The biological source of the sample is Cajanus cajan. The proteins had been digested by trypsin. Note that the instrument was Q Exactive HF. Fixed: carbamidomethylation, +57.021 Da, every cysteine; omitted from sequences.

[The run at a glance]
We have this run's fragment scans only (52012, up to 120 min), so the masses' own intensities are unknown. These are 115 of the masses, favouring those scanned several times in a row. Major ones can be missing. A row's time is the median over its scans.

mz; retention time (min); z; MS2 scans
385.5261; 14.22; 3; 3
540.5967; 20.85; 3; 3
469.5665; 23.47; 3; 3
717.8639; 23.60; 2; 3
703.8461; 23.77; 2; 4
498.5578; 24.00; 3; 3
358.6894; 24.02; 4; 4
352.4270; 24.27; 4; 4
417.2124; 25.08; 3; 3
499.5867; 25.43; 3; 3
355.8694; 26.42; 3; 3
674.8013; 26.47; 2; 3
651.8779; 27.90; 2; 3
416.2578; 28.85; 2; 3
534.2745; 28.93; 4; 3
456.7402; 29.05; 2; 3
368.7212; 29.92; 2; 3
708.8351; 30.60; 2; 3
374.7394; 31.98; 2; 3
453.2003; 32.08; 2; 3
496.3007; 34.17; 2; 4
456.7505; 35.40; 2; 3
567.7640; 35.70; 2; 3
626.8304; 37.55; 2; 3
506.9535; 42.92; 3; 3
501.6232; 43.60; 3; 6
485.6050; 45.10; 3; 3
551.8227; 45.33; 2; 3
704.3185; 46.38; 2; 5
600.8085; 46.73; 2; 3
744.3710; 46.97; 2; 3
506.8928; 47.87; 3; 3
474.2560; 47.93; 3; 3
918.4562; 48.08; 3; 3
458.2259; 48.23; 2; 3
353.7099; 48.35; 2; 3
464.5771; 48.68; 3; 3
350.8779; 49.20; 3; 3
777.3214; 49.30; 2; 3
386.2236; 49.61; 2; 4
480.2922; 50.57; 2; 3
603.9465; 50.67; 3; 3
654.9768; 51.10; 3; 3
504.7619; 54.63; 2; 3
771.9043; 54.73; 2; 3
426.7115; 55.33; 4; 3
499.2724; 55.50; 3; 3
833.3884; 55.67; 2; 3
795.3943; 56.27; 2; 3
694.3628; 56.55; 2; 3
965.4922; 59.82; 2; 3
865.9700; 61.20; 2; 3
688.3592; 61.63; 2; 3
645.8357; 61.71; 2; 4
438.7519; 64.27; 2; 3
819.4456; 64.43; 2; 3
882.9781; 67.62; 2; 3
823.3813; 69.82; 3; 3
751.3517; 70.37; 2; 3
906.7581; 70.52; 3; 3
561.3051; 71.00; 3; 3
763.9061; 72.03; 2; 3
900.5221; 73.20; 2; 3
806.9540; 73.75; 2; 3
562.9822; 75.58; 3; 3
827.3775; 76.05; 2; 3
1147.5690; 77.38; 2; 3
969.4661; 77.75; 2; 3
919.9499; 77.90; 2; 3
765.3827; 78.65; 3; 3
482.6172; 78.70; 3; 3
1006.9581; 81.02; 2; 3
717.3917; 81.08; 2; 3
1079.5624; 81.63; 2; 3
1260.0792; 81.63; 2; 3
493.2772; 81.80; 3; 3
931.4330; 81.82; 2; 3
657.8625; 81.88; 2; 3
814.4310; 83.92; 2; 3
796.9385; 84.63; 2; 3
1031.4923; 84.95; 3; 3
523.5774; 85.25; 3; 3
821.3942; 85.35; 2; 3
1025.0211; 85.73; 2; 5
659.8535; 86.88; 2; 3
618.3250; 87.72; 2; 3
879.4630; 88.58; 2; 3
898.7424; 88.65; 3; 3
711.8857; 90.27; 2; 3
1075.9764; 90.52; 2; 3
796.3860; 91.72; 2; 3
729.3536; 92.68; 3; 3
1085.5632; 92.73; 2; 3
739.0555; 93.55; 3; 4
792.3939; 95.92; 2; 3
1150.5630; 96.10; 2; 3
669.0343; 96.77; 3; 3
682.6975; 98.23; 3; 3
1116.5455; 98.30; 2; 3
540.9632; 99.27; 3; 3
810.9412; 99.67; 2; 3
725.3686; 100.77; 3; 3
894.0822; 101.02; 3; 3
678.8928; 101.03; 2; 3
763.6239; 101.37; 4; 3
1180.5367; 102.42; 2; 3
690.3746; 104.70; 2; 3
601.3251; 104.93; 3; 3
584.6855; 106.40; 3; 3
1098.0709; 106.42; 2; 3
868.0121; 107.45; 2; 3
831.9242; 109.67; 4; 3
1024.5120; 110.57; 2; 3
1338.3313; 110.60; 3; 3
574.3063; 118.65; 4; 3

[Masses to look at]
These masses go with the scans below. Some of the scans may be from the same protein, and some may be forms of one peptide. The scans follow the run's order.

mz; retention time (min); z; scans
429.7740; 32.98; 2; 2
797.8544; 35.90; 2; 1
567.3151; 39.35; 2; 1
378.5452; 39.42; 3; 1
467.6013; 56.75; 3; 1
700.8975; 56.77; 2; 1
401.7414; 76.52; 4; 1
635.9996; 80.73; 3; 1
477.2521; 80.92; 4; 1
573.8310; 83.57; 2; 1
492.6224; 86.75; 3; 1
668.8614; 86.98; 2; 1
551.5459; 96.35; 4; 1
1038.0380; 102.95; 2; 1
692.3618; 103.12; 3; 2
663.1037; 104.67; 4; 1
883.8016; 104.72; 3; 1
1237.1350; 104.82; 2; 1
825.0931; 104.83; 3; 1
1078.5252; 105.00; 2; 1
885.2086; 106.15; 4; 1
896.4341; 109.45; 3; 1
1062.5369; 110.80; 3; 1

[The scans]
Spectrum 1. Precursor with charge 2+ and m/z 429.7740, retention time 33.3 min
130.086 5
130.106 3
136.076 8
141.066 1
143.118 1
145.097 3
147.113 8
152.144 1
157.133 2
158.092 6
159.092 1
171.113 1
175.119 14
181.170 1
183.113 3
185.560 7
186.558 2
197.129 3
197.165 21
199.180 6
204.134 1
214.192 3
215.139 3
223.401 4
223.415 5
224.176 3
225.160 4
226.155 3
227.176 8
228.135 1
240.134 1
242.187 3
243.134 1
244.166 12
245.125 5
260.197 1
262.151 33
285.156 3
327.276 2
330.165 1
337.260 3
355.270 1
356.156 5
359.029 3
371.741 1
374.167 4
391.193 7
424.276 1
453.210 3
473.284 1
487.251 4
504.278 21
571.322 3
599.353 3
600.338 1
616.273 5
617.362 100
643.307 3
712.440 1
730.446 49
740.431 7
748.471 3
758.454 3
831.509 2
Peak labels: y1 (175.12), y2 (262.15), y3 (391.19), y4 (504.28), y5 (617.36), y6 (730.45), b2 (242.19), b3 (355.27), y1-NH3 (158.09), y2-NH3 (245.13), y3-NH3 (374.17), y4-NH3 (487.25), y5-H2O (599.35), y5-NH3 (600.34), y6-H2O (712.44), b2-H2O (224.18), b2-NH3 (225.16), b3-H2O (337.26), a2 (214.19), a3 (327.28), internal-IL-CO (199.18), internal-LE-CO (215.14), internal-IL (227.18), internal-LE (243.13), internal-LES (330.17)
Shortlist: {"KILLESR": "99%"}
From: Peptidase M16C associated domain-containing protein (KK1_033364, A0A151RRD0)

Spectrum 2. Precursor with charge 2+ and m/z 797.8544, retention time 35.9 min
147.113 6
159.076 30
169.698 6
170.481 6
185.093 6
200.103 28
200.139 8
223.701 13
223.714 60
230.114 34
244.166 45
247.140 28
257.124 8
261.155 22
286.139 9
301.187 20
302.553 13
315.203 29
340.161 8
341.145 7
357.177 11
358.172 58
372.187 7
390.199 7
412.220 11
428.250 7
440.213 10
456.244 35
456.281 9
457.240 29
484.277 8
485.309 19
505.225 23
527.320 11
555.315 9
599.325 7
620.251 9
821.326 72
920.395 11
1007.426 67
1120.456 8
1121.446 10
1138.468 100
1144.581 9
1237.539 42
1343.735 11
Peak labels: y1 (147.11), y2 (261.16), y3 (390.20), y4 (505.23), y5 (620.25), y7 (821.33), y8 (920.40), y9 (1007.43), y10 (1138.47), y11 (1237.54), b2 (159.08), b3 (230.11), b4 (358.17), b5 (457.24), y3-H2O (372.19), y10-H2O (1120.46), y10-NH3 (1121.45), b4-H2O (340.16), b4-NH3 (341.15), b5-NH3 (440.21), internal-AQ (200.10), internal-GAQ (257.12)
Shortlist: {"TGAQVMSVSNDDENK": "99%"}
From: Peptidase M16C associated domain-containing protein (KK1_033364, A0A151RRD0)

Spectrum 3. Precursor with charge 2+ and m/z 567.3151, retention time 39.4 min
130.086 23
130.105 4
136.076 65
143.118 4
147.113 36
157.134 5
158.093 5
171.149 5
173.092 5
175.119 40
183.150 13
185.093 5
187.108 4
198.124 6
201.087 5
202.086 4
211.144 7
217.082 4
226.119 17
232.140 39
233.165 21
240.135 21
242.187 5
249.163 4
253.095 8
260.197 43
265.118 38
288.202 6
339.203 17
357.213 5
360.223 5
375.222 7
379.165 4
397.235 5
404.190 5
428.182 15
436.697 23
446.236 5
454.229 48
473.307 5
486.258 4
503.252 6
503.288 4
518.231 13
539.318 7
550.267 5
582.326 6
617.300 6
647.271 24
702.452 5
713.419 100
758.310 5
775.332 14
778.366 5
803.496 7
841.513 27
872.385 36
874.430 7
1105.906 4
Peak labels: y1 (147.11), y2 (260.20), y3 (375.22), y6 (713.42), y6^2 (357.21), y7 (841.51), b7 (874.43), y1-NH3 (130.09), y2-H2O (242.19), y4-NH3 (486.26), a2 (265.12), internal-PL-CO (183.15), internal-PL (211.14), internal-PLQ (339.20), internal-PLQD (454.23), Imm-Y (136.08)
Shortlist: {"YEKPLQDLK": "99%"}
From: Peptidase M16C associated domain-containing protein (KK1_033364, A0A151RRD0)

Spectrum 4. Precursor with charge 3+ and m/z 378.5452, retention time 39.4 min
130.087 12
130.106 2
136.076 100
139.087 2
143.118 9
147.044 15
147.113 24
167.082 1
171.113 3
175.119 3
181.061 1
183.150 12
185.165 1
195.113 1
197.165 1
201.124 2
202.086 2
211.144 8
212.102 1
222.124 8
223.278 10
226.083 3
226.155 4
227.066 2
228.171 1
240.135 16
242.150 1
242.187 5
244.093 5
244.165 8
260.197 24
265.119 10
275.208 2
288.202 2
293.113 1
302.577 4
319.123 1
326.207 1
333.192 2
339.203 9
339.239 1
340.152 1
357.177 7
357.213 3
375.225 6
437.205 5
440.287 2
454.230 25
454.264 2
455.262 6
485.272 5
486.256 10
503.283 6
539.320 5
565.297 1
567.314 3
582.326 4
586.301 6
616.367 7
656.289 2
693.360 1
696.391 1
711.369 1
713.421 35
Same neutral mass as scan 3, in a different charge state and at about the same time. The peaks in common include that scan's y1, y2, y3, y6 and y6^2.
Peak labels: y1 (147.11), y2 (260.20), y3 (375.23), y4 (503.28), y5 (616.37), y6 (713.42), y6^2 (357.21), b2 (293.11), y1-NH3 (130.09), y2-H2O (242.19), y4-H2O (485.27), y4-NH3 (486.26), y6-NH3 (696.39), a2 (265.12), precursor^2 (567.31), internal-PL-CO (183.15), internal-PL (211.14), internal-KP (226.16), internal-LQ (242.15), internal-QD (244.09), internal-PLQ (339.20), internal-KPL (339.24), internal-LQD (357.18), internal-PLQD (454.23), Imm-Y (136.08)
Shortlist: {"YEKPLQDLK": "99%"}
From: Peptidase M16C associated domain-containing protein (KK1_033364, A0A151RRD0)

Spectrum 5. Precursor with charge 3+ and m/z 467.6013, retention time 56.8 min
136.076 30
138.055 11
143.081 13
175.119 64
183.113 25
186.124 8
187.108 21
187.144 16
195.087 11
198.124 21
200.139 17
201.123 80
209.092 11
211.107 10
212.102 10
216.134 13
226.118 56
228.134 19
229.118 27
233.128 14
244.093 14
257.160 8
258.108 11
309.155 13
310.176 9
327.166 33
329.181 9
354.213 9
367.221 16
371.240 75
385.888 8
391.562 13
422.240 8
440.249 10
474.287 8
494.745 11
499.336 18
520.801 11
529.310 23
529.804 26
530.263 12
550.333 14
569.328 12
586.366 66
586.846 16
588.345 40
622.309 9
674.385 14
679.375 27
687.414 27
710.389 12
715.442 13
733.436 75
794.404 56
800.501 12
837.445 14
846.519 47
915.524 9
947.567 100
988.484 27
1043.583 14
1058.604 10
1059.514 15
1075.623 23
Peak labels: y1 (175.12), y3 (371.24), y3^2 (186.12), y4 (499.34), y5 (586.37), y6 (733.44), y6^2 (367.22), y7 (846.52), y8 (947.57), y8^2 (474.29), y9 (1075.62), y10^2 (586.85), y10^3 (391.56), b2 (229.12), y2-NH3 (257.16), y3-NH3 (354.21), y9-NH3 (1058.60), y9-H2O^2 (529.31), y9-NH3^2 (529.80), b2-H2O (211.11), a2 (201.12), internal-PQ-CO (198.12), internal-SK (216.13), internal-PQ (226.12), internal-PQT-H2O (309.16), internal-PQT (327.17), internal-PQTL (440.25)
Shortlist: {"VEPQTLFSKPVR": "99%"}
From: Peptidase M16C associated domain-containing protein (KK1_033364, A0A151RRD0)
Further peaks fit a co-eluting peptide: INLAGHDEYIVR, charge 3, m/z 467.25; its peaks: b2 (228.13), y4 (550.33), y5 (679.38), y6 (794.40), y8 (988.48), y9 (1059.51)

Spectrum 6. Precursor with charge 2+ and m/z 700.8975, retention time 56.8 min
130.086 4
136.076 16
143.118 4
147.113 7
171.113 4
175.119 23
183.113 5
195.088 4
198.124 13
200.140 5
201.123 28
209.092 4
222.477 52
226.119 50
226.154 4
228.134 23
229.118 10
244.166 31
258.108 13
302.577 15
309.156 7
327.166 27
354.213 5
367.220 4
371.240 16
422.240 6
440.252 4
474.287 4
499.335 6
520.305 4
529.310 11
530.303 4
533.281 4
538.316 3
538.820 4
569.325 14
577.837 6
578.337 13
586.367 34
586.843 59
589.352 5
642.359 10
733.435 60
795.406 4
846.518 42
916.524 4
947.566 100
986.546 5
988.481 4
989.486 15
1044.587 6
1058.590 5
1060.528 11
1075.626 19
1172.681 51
Same neutral mass as scan 5, in a different charge state and at about the same time. Shared peaks include scan 5's y5, y6, y6^2, y7, y8, y8^2, y9 and y10^2.
Peak labels: y1 (175.12), y3 (371.24), y4 (499.34), y5 (586.37), y6 (733.44), y6^2 (367.22), y7 (846.52), y8 (947.57), y8^2 (474.29), y9 (1075.63), y9^2 (538.32), y10 (1172.68), y10^2 (586.84), b2 (229.12), y3-NH3 (354.21), y9-NH3 (1058.59), y9-H2O^2 (529.31), y10-H2O^2 (577.84), y11-H2O^2 (642.36), a2 (201.12), internal-PQ-CO (198.12), internal-PQ (226.12), internal-KP (226.15), internal-PQT-H2O (309.16), internal-PQT (327.17), internal-PQTL (440.25), y9^2 M+1 (538.82)
Shortlist: {"VEPQTLFSKPVR": "99%"}
From: Peptidase M16C associated domain-containing protein (KK1_033364, A0A151RRD0)

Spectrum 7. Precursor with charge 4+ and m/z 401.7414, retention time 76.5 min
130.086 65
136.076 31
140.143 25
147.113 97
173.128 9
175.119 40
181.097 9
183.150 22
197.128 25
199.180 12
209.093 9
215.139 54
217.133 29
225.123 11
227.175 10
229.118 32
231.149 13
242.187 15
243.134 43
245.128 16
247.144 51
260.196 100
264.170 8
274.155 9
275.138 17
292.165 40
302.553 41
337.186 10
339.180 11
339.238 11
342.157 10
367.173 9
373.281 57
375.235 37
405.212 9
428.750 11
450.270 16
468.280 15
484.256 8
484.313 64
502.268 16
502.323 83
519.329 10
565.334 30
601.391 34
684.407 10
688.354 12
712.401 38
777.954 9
Peak labels: y1 (147.11), y2 (260.20), y3 (373.28), y4 (502.32), y5 (601.39), b2 (292.17), b7^2 (428.75), y1-NH3 (130.09), y2-H2O (242.19), y4-H2O (484.31), b2-H2O (274.16), b2-NH3 (275.14), a2 (264.17), internal-LL-CO (199.18), internal-EL-CO (215.14), internal-PF-CO (217.13), internal-EL-H2O (225.12), internal-LL (227.18), internal-VE (229.12), internal-EL (243.13), internal-PF (245.13), internal-FV (247.14), internal-PLK (339.24), internal-PLKE (468.28), internal-KEPF (502.27), internal-PLKEP (565.33), internal-PLKEPF (712.40), Imm-Y (136.08)
Shortlist: {"KYPLKEPFVELLK": "99%"}
From: Peptidase M16C associated domain-containing protein (KK1_033364, A0A151RRD0)

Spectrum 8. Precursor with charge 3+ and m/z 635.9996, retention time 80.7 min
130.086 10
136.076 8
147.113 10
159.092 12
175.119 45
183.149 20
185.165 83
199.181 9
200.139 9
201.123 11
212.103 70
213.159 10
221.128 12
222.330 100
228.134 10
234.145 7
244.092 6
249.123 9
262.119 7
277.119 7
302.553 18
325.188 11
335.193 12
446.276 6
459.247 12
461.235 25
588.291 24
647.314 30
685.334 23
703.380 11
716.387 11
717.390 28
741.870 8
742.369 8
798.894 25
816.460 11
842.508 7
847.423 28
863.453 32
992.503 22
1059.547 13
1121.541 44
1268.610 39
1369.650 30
Peak labels: y1 (175.12), y3 (459.25), y4 (588.29), y5 (716.39), y6 (863.45), y7 (992.50), y8 (1121.54), y9 (1268.61), y10 (1369.65), y10^2 (685.33), y11^2 (741.87), y12^2 (798.89), y13^2 (847.42), b2 (213.16), a2 (185.17), internal-NL-CO (200.14), internal-PN (212.10), internal-TF-CO (221.13), internal-NL (228.13), internal-TF (249.12), internal-FE (277.12), internal-IPN (325.19), y11^2 M+1 (742.37)
Shortlist: {"VIPNLTFEEFKEFHR": "99%"}
From: Peptidase M16C associated domain-containing protein (KK1_033364, A0A151RRD0)
Further peaks fit a co-eluting peptide: LKFNVDVVESEWGEGAK, charge 3, m/z 636.32; its peaks: y1 (147.11), y5 (461.24), y6 (647.31), b6 (717.39), b7 (816.46)

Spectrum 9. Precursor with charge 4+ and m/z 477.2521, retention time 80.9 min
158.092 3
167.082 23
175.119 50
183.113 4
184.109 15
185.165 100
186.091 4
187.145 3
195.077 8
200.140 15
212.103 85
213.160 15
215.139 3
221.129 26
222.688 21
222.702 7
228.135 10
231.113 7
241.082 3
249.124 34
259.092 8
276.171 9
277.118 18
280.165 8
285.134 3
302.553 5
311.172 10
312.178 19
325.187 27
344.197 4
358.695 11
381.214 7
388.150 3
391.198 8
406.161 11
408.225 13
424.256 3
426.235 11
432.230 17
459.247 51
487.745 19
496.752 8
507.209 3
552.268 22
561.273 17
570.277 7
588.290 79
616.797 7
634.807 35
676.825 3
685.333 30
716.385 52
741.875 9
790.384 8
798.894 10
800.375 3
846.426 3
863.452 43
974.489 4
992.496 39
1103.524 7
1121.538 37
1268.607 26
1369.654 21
The same neutral mass as scan 8, at another charge and at about the same time. Shared peaks include scan 8's y6, y7, y8, y9, y10, y10^2, y11^2 and y12^2.
Peak labels: y1 (175.12), y2 (312.18), y3 (459.25), y4 (588.29), y5 (716.39), y5^2 (358.70), y6 (863.45), y6^2 (432.23), y7 (992.50), y7^2 (496.75), y8 (1121.54), y8^2 (561.27), y9 (1268.61), y9^2 (634.81), y10 (1369.65), y10^2 (685.33), y11^2 (741.88), y12^2 (798.89), b2 (213.16), b4 (424.26), y1-NH3 (158.09), y4-H2O (570.28), y6-NH3 (846.43), y7-H2O (974.49), y7-H2O^2 (487.75), y8-H2O (1103.52), y8-H2O^2 (552.27), y10-NH3^2 (676.83), y12-NH3^2 (790.38), a2 (185.17), internal-PN-CO (184.11), internal-LT-CO (187.15), internal-NL-CO (200.14), internal-PN (212.10), internal-LT (215.14), internal-TF-CO (221.13), internal-NL (228.14), internal-TF-H2O (231.11), internal-EE-H2O (241.08), internal-TF (249.12), internal-EE (259.09), internal-FK (276.17), internal-FE (277.12), internal-FH (285.13), internal-IPN (325.19), internal-FEE-H2O (388.15), internal-FEE (406.16), internal-PNLT (426.24), internal-TFEE (507.21)
Shortlist: {"VIPNLTFEEFKEFHR": "99%"}
From: Peptidase M16C associated domain-containing protein (KK1_033364, A0A151RRD0)

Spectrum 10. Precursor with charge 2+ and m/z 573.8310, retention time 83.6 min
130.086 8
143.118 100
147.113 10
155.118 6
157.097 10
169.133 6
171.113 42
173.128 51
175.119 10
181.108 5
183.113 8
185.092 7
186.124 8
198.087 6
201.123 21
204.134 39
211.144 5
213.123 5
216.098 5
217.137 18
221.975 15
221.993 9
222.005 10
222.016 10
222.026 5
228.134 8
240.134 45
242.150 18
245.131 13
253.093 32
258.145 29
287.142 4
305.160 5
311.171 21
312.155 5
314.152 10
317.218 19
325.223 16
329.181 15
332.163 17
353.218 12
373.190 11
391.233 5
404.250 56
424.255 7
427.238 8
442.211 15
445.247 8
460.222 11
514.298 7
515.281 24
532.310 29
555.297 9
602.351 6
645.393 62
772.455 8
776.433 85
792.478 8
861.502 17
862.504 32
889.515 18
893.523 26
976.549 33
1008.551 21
Peak labels: y1 (147.11), y2 (204.13), y3 (317.22), y4 (404.25), y5 (532.31), y6 (645.39), y7 (776.43), y8 (889.52), y9 (976.55), b2 (171.11), b3 (258.15), y1-NH3 (130.09), y2-H2O (186.12), y5-H2O (514.30), y5-NH3 (515.28), b3-H2O (240.13), b4-H2O (353.22), a2 (143.12), internal-LS-CO (173.13), internal-LS-H2O (183.11), internal-QS-H2O (198.09), internal-LS (201.12), internal-QS (216.10), internal-LM-CO (217.14), internal-LQ (242.15), internal-LM (245.13), internal-LQS-H2O (311.17), internal-SLM-H2O (314.15), internal-LQS (329.18), internal-SLM (332.16), internal-MLQ (373.19), internal-LSLM (445.25), internal-MLQS (460.22)
Shortlist: {"GLSLMLQSIGK": "99%"}
From: Peptidase M16C associated domain-containing protein (KK1_033364, A0A151RRD0)

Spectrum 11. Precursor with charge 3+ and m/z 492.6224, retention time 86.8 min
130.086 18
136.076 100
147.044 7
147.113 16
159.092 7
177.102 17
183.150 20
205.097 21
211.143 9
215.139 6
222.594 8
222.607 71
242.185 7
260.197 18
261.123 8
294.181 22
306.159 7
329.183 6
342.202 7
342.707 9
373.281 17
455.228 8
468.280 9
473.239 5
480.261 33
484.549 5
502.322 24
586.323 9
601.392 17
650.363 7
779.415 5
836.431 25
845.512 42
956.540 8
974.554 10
Compared with scan 7, this peptide measures about 128.09 Da lighter. Recurring here: that scan's y1, y2, y3, y4 and y5.
Peak labels: y1 (147.11), y2 (260.20), y3 (373.28), y4 (502.32), y5 (601.39), y7 (845.51), y8 (974.55), b2 (261.12), y1-NH3 (130.09), y2-H2O (242.19), internal-PL-CO (183.15), internal-PL (211.14), internal-VEL (342.20), internal-PLKE (468.28), internal-EPFV (473.24), internal-PFVEL (586.32), Imm-Y (136.08)
Shortlist: {"YPLKEPFVELLK": "99%"}
From: Peptidase M16C associated domain-containing protein (KK1_033364, A0A151RRD0)

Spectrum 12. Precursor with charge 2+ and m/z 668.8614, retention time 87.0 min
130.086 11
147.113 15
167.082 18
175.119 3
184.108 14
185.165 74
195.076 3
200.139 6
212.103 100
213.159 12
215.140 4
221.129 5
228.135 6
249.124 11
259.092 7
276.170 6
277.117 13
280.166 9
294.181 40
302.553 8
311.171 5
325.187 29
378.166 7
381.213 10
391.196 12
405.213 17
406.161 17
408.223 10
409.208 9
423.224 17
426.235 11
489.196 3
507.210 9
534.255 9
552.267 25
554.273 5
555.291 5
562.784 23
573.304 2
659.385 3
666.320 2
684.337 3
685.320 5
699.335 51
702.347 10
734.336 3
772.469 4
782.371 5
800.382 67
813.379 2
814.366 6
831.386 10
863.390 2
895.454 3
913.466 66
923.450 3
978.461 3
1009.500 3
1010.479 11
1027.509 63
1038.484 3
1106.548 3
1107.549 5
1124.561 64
Against scan 8, the neutral mass is about 569.27 Da lighter. Shared peaks include scan 8's b2. Shifted by that mass: scan 8's y5 to 147.11 (y1 here), y6 to 294.18 (y2 here), y7 to 423.22 (y3 here), y8 to 552.27 (y4 here), y9 to 699.34 (y5 here).
Peak labels: y1 (147.11), y2 (294.18), y3 (423.22), y4 (552.27), y5 (699.34), y6 (800.38), y7 (913.47), y8 (1027.51), y9 (1124.56), y9^2 (562.78), b2 (213.16), y1-NH3 (130.09), y2-H2O (276.17), y3-H2O (405.21), y4-H2O (534.26), y6-H2O (782.37), y7-H2O (895.45), y8-H2O (1009.50), y8-NH3 (1010.48), y9-H2O (1106.55), y9-NH3^2 (554.27), a2 (185.17), internal-PN-CO (184.11), internal-NL-CO (200.14), internal-PN (212.10), internal-LT (215.14), internal-TF-CO (221.13), internal-NL (228.14), internal-TF (249.12), internal-EE (259.09), internal-FE (277.12), internal-IPN (325.19), internal-TFE (378.17), internal-FEE (406.16), internal-PNLT (426.24), internal-TFEE (507.21), internal-PNLTF (573.30), internal-PNLTFE (702.35)
Shortlist: {"VIPNLTFEEFK": "99%"}
From: Peptidase M16C associated domain-containing protein (KK1_033364, A0A151RRD0)

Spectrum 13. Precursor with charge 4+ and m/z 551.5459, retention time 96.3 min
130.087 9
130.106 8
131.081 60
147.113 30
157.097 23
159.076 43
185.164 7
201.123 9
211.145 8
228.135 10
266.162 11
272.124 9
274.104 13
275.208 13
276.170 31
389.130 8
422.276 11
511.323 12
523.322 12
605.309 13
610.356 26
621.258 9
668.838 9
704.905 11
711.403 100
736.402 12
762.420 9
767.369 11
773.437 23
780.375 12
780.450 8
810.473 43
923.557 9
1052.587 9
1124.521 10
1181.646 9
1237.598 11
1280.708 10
Peak labels: y1 (147.11), y2 (275.21), y3 (422.28), y4 (523.32), y5 (610.36), y6 (711.40), y7 (810.47), y8 (923.56), y10 (1181.65), y11 (1280.71), y12^2 (704.91), y13^2 (773.44), b2 (157.10), y1-NH3 (130.09), internal-SA-CO (131.08), internal-SA (159.08), internal-VT (201.12), internal-HK (266.16), internal-SAD (274.10), internal-FK (276.17), internal-SADD (389.13)
Shortlist: {"GVSADDIHKVEELVTSTFKK": "99%"}
From: Peptidase M16C associated domain-containing protein (KK1_033364, A0A151RRD0)

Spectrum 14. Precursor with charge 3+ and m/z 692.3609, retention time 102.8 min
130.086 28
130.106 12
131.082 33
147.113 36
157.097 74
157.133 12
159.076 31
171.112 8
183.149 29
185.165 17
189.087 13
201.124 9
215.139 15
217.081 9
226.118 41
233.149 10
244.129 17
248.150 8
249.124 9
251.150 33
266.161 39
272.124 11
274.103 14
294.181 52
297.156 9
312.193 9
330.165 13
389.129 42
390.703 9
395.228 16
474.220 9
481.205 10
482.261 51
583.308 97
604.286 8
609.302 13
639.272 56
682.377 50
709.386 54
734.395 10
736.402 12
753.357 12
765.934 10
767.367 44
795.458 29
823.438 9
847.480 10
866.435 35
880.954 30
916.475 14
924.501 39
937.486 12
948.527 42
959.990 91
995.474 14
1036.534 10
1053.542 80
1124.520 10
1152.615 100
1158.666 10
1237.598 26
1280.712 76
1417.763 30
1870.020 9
Against scan 13, the neutral mass is about 128.09 Da lighter. Shared peaks include that scan's b2 and y1. Shifted by that mass: that scan's y3 to 294.18 (y2 here), y4 to 395.23 (y3 here), y5 to 482.26 (y4 here), y6 to 583.31 (y5 here), y7 to 682.38 (y6 here).
Peak labels: y1 (147.11), y2 (294.18), y3 (395.23), y4 (482.26), y5 (583.31), y6 (682.38), y7 (795.46), y8 (924.50), y9 (1053.54), y10 (1152.62), y11 (1280.71), y12 (1417.76), y12^2 (709.39), y13^2 (765.93), y14^2 (823.44), y15^2 (880.95), y16^2 (916.48), y17^2 (959.99), b2 (157.10), b3 (244.13), y1-NH3 (130.09), b3-H2O (226.12), b4-H2O (297.16), internal-SA-CO (131.08), internal-SA (159.08), internal-TS (189.09), internal-VT (201.12), internal-TF (249.12), internal-IH (251.15), internal-HK (266.16), internal-SAD (274.10), internal-SADD (389.13), internal-DDIH (481.21)
Shortlist: {"GVSADDIHKVEELVTSTFK": "99%"}
From: Peptidase M16C associated domain-containing protein (KK1_033364, A0A151RRD0)

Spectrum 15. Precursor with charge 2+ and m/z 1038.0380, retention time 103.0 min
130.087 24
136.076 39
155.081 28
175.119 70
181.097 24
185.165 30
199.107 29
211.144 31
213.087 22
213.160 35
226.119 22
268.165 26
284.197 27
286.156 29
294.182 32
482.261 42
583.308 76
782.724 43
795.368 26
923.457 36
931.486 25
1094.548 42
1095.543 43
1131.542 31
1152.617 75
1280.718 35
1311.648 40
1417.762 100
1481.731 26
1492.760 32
The same neutral mass as scan 14, at another charge and at about the same time. Shared peaks include that scan's y2, y4, y5, y10, y11 and y12.
Peak labels: y2 (294.18), y4 (482.26), y5 (583.31), y10 (1152.62), y11 (1280.72), y12 (1417.76), b8 (795.37), b9 (923.46), b14 (1492.76), y1-NH3 (130.09), b3-H2O (226.12), internal-LV-CO (185.17), internal-LV (213.16)
Shortlist: {"GVSADDIHKVEELVTSTFK": "90%"}
From: Peptidase M16C associated domain-containing protein (KK1_033364, A0A151RRD0)

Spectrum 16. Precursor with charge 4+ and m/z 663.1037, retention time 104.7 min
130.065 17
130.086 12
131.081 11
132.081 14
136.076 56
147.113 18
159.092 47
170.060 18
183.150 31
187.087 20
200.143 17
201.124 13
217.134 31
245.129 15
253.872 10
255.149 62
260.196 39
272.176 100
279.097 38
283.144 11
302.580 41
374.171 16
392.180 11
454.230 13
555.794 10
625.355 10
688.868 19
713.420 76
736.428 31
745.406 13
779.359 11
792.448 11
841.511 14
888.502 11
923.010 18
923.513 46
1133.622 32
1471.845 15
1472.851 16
Against scan 3, the neutral mass is about 1515.77 Da heavier. Recurring here: scan 3's y1, y2, y6 and y7.
Peak labels: y1 (147.11), y2 (260.20), y6 (713.42), y7 (841.51), y9 (1133.62), y12 (1471.85), y12^2 (736.43), y15^2 (923.01), y1-NH3 (130.09), y13-NH3^2 (792.45), a2 (272.18), internal-PF-CO (217.13), internal-PF (245.13), internal-YD (279.10), internal-PFE (374.17), internal-IYD (392.18), internal-PLQD (454.23), Imm-Y (136.08), Imm-W (159.09), y12 M+1 (1472.85)
Shortlist: {"WIYDLNPFEPLKYEKPLQDLK": "90%"}
From: Peptidase M16C associated domain-containing protein (KK1_033364, A0A151RRD0)

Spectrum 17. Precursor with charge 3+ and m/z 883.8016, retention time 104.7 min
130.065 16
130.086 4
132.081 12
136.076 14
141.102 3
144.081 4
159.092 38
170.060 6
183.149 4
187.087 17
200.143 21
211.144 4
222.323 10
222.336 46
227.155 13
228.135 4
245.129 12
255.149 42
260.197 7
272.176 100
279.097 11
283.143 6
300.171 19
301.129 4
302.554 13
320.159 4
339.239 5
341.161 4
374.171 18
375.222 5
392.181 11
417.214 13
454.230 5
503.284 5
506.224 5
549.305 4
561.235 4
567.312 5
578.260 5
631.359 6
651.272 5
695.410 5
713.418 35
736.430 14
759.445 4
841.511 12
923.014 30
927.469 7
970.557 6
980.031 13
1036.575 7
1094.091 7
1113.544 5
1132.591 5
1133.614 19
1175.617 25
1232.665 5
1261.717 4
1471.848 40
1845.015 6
Same neutral mass as scan 16, at another charge and at about the same time. The peaks in common include that scan's y2, y6, y7, y9, y12, y12^2 and y15^2.
Peak labels: y2 (260.20), y3 (375.22), y4 (503.28), y6 (713.42), y7 (841.51), y8 (970.56), y9 (1133.61), y9^2 (567.31), y10 (1261.72), y10^2 (631.36), y12 (1471.85), y12^2 (736.43), y15 (1845.02), y15^2 (923.01), y16^2 (980.03), y17^2 (1036.58), y18^2 (1094.09), y19^2 (1175.62), b2 (300.17), b4 (578.26), y1-NH3 (130.09), y6-H2O (695.41), a2 (272.18), internal-PL-CO (183.15), internal-PL (211.14), internal-LN (228.14), internal-PF (245.13), internal-YD (279.10), internal-PLK (339.24), internal-PFE (374.17), internal-IYD (392.18), internal-PLQD (454.23), internal-YDLN (506.22), internal-KYEK (549.31), internal-PLKYEK (759.45), Imm-Y (136.08), Imm-W (159.09)
Shortlist: {"WIYDLNPFEPLKYEKPLQDLK": "99%"}
From: Peptidase M16C associated domain-containing protein (KK1_033364, A0A151RRD0)

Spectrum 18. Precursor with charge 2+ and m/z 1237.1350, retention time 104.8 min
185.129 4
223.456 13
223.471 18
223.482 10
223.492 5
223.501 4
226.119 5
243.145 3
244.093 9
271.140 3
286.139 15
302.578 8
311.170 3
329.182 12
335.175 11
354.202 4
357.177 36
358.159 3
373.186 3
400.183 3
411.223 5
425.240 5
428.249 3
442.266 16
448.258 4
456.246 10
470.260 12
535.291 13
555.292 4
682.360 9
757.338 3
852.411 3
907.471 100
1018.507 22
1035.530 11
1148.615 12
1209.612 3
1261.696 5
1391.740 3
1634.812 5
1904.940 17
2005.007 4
Peak labels: y3 (335.18), y4 (448.26), y5 (535.29), y6 (682.36), y8 (907.47), y9 (1035.53), y10 (1148.62), y11 (1261.70), y14 (1634.81), y18 (1904.94), b3 (286.14), b4 (357.18), b5 (470.26), y9-NH3 (1018.51), a4 (329.18), a5 (442.27), internal-AI (185.13), internal-QP (226.12), internal-GDA (244.09), internal-VGGG (271.14), internal-DEL (358.16), internal-PQF (373.19)
Shortlist: {"LGDAIVGGGVEDELLQPQFSIGMK": "99%"}
From: Peptidase M16C associated domain-containing protein (KK1_033364, A0A151RRD0)

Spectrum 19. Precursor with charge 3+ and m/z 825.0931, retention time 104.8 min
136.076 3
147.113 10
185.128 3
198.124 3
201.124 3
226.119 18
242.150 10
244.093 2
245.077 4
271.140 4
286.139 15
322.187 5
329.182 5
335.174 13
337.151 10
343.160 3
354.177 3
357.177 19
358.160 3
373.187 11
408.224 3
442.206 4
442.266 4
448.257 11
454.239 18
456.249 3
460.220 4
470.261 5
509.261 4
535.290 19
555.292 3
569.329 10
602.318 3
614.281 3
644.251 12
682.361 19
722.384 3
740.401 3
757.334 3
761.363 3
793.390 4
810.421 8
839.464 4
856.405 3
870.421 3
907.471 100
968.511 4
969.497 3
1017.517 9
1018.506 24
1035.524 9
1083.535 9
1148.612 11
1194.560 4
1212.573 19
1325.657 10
The same neutral mass as scan 18, in a different charge state and at about the same time. Recurring here: that scan's b5, y3, y4, y5, y6, y8, y9 and y10.
Peak labels: y1 (147.11), y3 (335.17), y4 (448.26), y5 (535.29), y6 (682.36), y7 (810.42), y8 (907.47), y8^2 (454.24), y9 (1035.52), y10 (1148.61), b3 (286.14), b4 (357.18), b5 (470.26), b6 (569.33), b9 (740.40), b10 (839.46), b11 (968.51), b12 (1083.54), b13 (1212.57), b14 (1325.66), y7-NH3 (793.39), y9-H2O (1017.52), y9-NH3 (1018.51), y9-H2O^2 (509.26), b9-H2O (722.38), b13-H2O (1194.56), a4 (329.18), a5 (442.27), internal-AI (185.13), internal-QP-CO (198.12), internal-SI (201.12), internal-QP (226.12), internal-LQ (242.15), internal-GDA (244.09), internal-ED (245.08), internal-VGGG (271.14), internal-GGVE (343.16), internal-QPQ (354.18), internal-DEL (358.16), internal-PQF (373.19), internal-PQFS (460.22)
Shortlist: {"LGDAIVGGGVEDELLQPQFSIGMK": "99%"}
From: Peptidase M16C associated domain-containing protein (KK1_033364, A0A151RRD0)

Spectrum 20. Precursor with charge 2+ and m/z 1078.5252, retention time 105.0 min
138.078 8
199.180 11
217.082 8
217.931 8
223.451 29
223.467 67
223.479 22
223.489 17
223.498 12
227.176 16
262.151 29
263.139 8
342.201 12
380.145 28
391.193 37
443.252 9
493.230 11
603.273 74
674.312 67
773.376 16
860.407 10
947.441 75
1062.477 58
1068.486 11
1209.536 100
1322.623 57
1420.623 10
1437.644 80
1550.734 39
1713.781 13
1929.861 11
Peak labels: y2 (262.15), y3 (391.19), y5 (603.27), y6 (674.31), y7 (773.38), y8 (860.41), y9 (947.44), y10 (1062.48), y11 (1209.54), y12 (1322.62), y13 (1437.64), y14 (1550.73), y15 (1713.78), y17 (1929.86), b2 (227.18), b4 (443.25), y13-NH3 (1420.62), a2 (199.18), internal-SE (217.08), internal-LDL (342.20), internal-SEY (380.15), internal-LSEY (493.23)
Shortlist: {"ILSEYLDLFDSSVAPDESR": "99%"}
From: Peptidase M16C associated domain-containing protein (KK1_033364, A0A151RRD0)

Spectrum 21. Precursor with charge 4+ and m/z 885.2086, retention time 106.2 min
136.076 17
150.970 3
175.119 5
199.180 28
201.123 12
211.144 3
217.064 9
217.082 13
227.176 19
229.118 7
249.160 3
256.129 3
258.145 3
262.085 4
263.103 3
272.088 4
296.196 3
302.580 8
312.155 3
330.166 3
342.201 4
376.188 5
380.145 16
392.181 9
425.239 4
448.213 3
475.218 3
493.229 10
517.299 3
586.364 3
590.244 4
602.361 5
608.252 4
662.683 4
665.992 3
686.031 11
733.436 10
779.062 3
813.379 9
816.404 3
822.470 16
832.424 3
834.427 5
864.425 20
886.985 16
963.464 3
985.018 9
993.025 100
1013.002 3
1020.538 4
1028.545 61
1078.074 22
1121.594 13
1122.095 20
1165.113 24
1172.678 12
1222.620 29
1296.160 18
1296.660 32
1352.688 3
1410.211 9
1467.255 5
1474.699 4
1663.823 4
Compared with scan 5, this peptide measures about 2137.02 Da heavier. Shared peaks include scan 5's y1, y5 and y6.
Peak labels: y1 (175.12), y5 (586.36), y6 (733.44), y10 (1172.68), y14^2 (822.47), y15^2 (886.99), y17^2 (993.03), y18^2 (1028.55), y18^3 (686.03), y19^2 (1078.07), y20^2 (1121.59), y21^2 (1165.11), y22^2 (1222.62), y23^2 (1296.16), y24^2 (1352.69), y25^2 (1410.21), b2 (227.18), b7 (834.43), b3-H2O (296.20), b4-H2O (425.24), b7-H2O (816.40), a2 (199.18), internal-LS (201.12), internal-SE (217.08), internal-LD (229.12), internal-SVA (258.15), internal-FD (263.10), internal-LSE-H2O (312.16), internal-LSE (330.17), internal-LDL (342.20), internal-DLF (376.19), internal-SEY (380.15), internal-YLD (392.18), internal-LSEY (493.23), Imm-Y (136.08), y20^2 M+1 (1122.10), y23^2 M+1 (1296.66)
Shortlist: {"ILSEYLDLFDSSVAPDESRVEPQTLFSKPVR": "99%"}
From: Peptidase M16C associated domain-containing protein (KK1_033364, A0A151RRD0)

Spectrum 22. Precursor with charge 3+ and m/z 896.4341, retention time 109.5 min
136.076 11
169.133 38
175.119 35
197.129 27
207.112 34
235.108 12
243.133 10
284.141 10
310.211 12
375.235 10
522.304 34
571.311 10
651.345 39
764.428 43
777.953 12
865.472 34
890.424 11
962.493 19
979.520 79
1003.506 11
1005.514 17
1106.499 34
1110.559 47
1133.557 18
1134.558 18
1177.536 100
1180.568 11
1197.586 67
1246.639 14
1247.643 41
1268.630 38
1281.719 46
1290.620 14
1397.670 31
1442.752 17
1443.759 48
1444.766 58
Peak labels: y1 (175.12), y3 (375.24), y4 (522.30), y5 (651.35), y6 (764.43), y7 (865.47), y8 (979.52), y9 (1110.56), y10 (1197.59), y11 (1268.63), y12 (1397.67), b5 (571.31), b8 (890.42), b10 (1106.50), b11 (1177.54), b12 (1290.62), y8-NH3 (962.49), y10-NH3 (1180.57), internal-FS-CO (207.11), internal-FS (235.11), internal-IE (243.13)
Shortlist: {"KLAEEGFDTDAIEASMNTIEFSLR": "99%"}
From: Peptidase M16C associated domain-containing protein (KK1_033364, A0A151RRD0)

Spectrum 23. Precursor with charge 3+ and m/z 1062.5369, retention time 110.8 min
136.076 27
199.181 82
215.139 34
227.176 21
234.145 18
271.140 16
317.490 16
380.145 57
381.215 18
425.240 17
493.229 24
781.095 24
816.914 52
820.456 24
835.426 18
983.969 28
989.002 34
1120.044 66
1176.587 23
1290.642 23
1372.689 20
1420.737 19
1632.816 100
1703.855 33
Relative to scan 21, this peptide measures about 352.22 Da lighter. Shared peaks include scan 21's b2. Moved by the same mass, divided by the ion's charge: that scan's y5 to 234.15 (y2 here), y6 to 381.22 (y3 here), y10 to 820.46 (y7 here), y17^2 to 816.91 (y14^2 here), y21^2 to 989.00 (y18^2 here).
Peak labels: y2 (234.15), y3 (381.22), y7 (820.46), y12 (1420.74), y14 (1632.82), y14^2 (816.91), y15 (1703.86), y18^2 (989.00), y20^2 (1120.04), y21^2 (1176.59), y23^2 (1290.64), b2 (227.18), b4-H2O (425.24), a2 (199.18), internal-TL (215.14), internal-SEY (380.15), internal-LSEY (493.23), Imm-Y (136.08)
Shortlist: {"ILSEYLDLFDSSVAPDESRVEPQTLFSK": "90%"}
From: Peptidase M16C associated domain-containing protein (KK1_033364, A0A151RRD0)

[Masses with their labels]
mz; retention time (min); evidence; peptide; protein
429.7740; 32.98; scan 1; KILLESR; Peptidase M16C associated domain-containing protein (A0A151RRD0)
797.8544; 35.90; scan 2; TGAQVMSVSNDDENK; Peptidase M16C associated domain-containing protein (A0A151RRD0)
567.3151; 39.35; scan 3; YEKPLQDLK; Peptidase M16C associated domain-containing protein (A0A151RRD0)
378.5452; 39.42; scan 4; YEKPLQDLK; Peptidase M16C associated domain-containing protein (A0A151RRD0)
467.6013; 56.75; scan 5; VEPQTLFSKPVR; Peptidase M16C associated domain-containing protein (A0A151RRD0)
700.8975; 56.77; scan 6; VEPQTLFSKPVR; Peptidase M16C associated domain-containing protein (A0A151RRD0)
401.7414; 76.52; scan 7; KYPLKEPFVELLK; Peptidase M16C associated domain-containing protein (A0A151RRD0)
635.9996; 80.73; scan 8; VIPNLTFEEFKEFHR; Peptidase M16C associated domain-containing protein (A0A151RRD0)
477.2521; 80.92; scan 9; VIPNLTFEEFKEFHR; Peptidase M16C associated domain-containing protein (A0A151RRD0)
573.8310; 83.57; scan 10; GLSLMLQSIGK; Peptidase M16C associated domain-containing protein (A0A151RRD0)
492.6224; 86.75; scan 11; YPLKEPFVELLK; Peptidase M16C associated domain-containing protein (A0A151RRD0)
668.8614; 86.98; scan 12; VIPNLTFEEFK; Peptidase M16C associated domain-containing protein (A0A151RRD0)
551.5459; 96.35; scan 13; GVSADDIHKVEELVTSTFKK; Peptidase M16C associated domain-containing protein (A0A151RRD0)
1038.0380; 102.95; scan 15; GVSADDIHKVEELVTSTFK; Peptidase M16C associated domain-containing protein (A0A151RRD0)
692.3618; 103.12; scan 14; GVSADDIHKVEELVTSTFK; Peptidase M16C associated domain-containing protein (A0A151RRD0)
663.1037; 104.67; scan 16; WIYDLNPFEPLKYEKPLQDLK; Peptidase M16C associated domain-containing protein (A0A151RRD0)
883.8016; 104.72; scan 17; WIYDLNPFEPLKYEKPLQDLK; Peptidase M16C associated domain-containing protein (A0A151RRD0)
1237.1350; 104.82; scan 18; LGDAIVGGGVEDELLQPQFSIGMK; Peptidase M16C associated domain-containing protein (A0A151RRD0)
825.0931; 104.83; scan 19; LGDAIVGGGVEDELLQPQFSIGMK; Peptidase M16C associated domain-containing protein (A0A151RRD0)
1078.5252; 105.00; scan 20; ILSEYLDLFDSSVAPDESR; Peptidase M16C associated domain-containing protein (A0A151RRD0)
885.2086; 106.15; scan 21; ILSEYLDLFDSSVAPDESRVEPQTLFSKPVR; Peptidase M16C associated domain-containing protein (A0A151RRD0)
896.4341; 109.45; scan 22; KLAEEGFDTDAIEASMNTIEFSLR; Peptidase M16C associated domain-containing protein (A0A151RRD0)
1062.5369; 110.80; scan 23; ILSEYLDLFDSSVAPDESRVEPQTLFSK; Peptidase M16C associated domain-containing protein (A0A151RRD0)

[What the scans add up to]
- Scans 1, 2, 3, 4, 5, 6, 7, 8, 9, 10, 11, 12, 13, 14, 15, 16, 17, 18, 19, 20, 21, 22 and 23: 17 peptides of Peptidase M16C associated domain-containing protein (KK1_033364, A0A151RRD0). These scans cover residues 126-140, 170-182, 310-324, 348-378, 432-505 and 515-546 of its 1091 residues.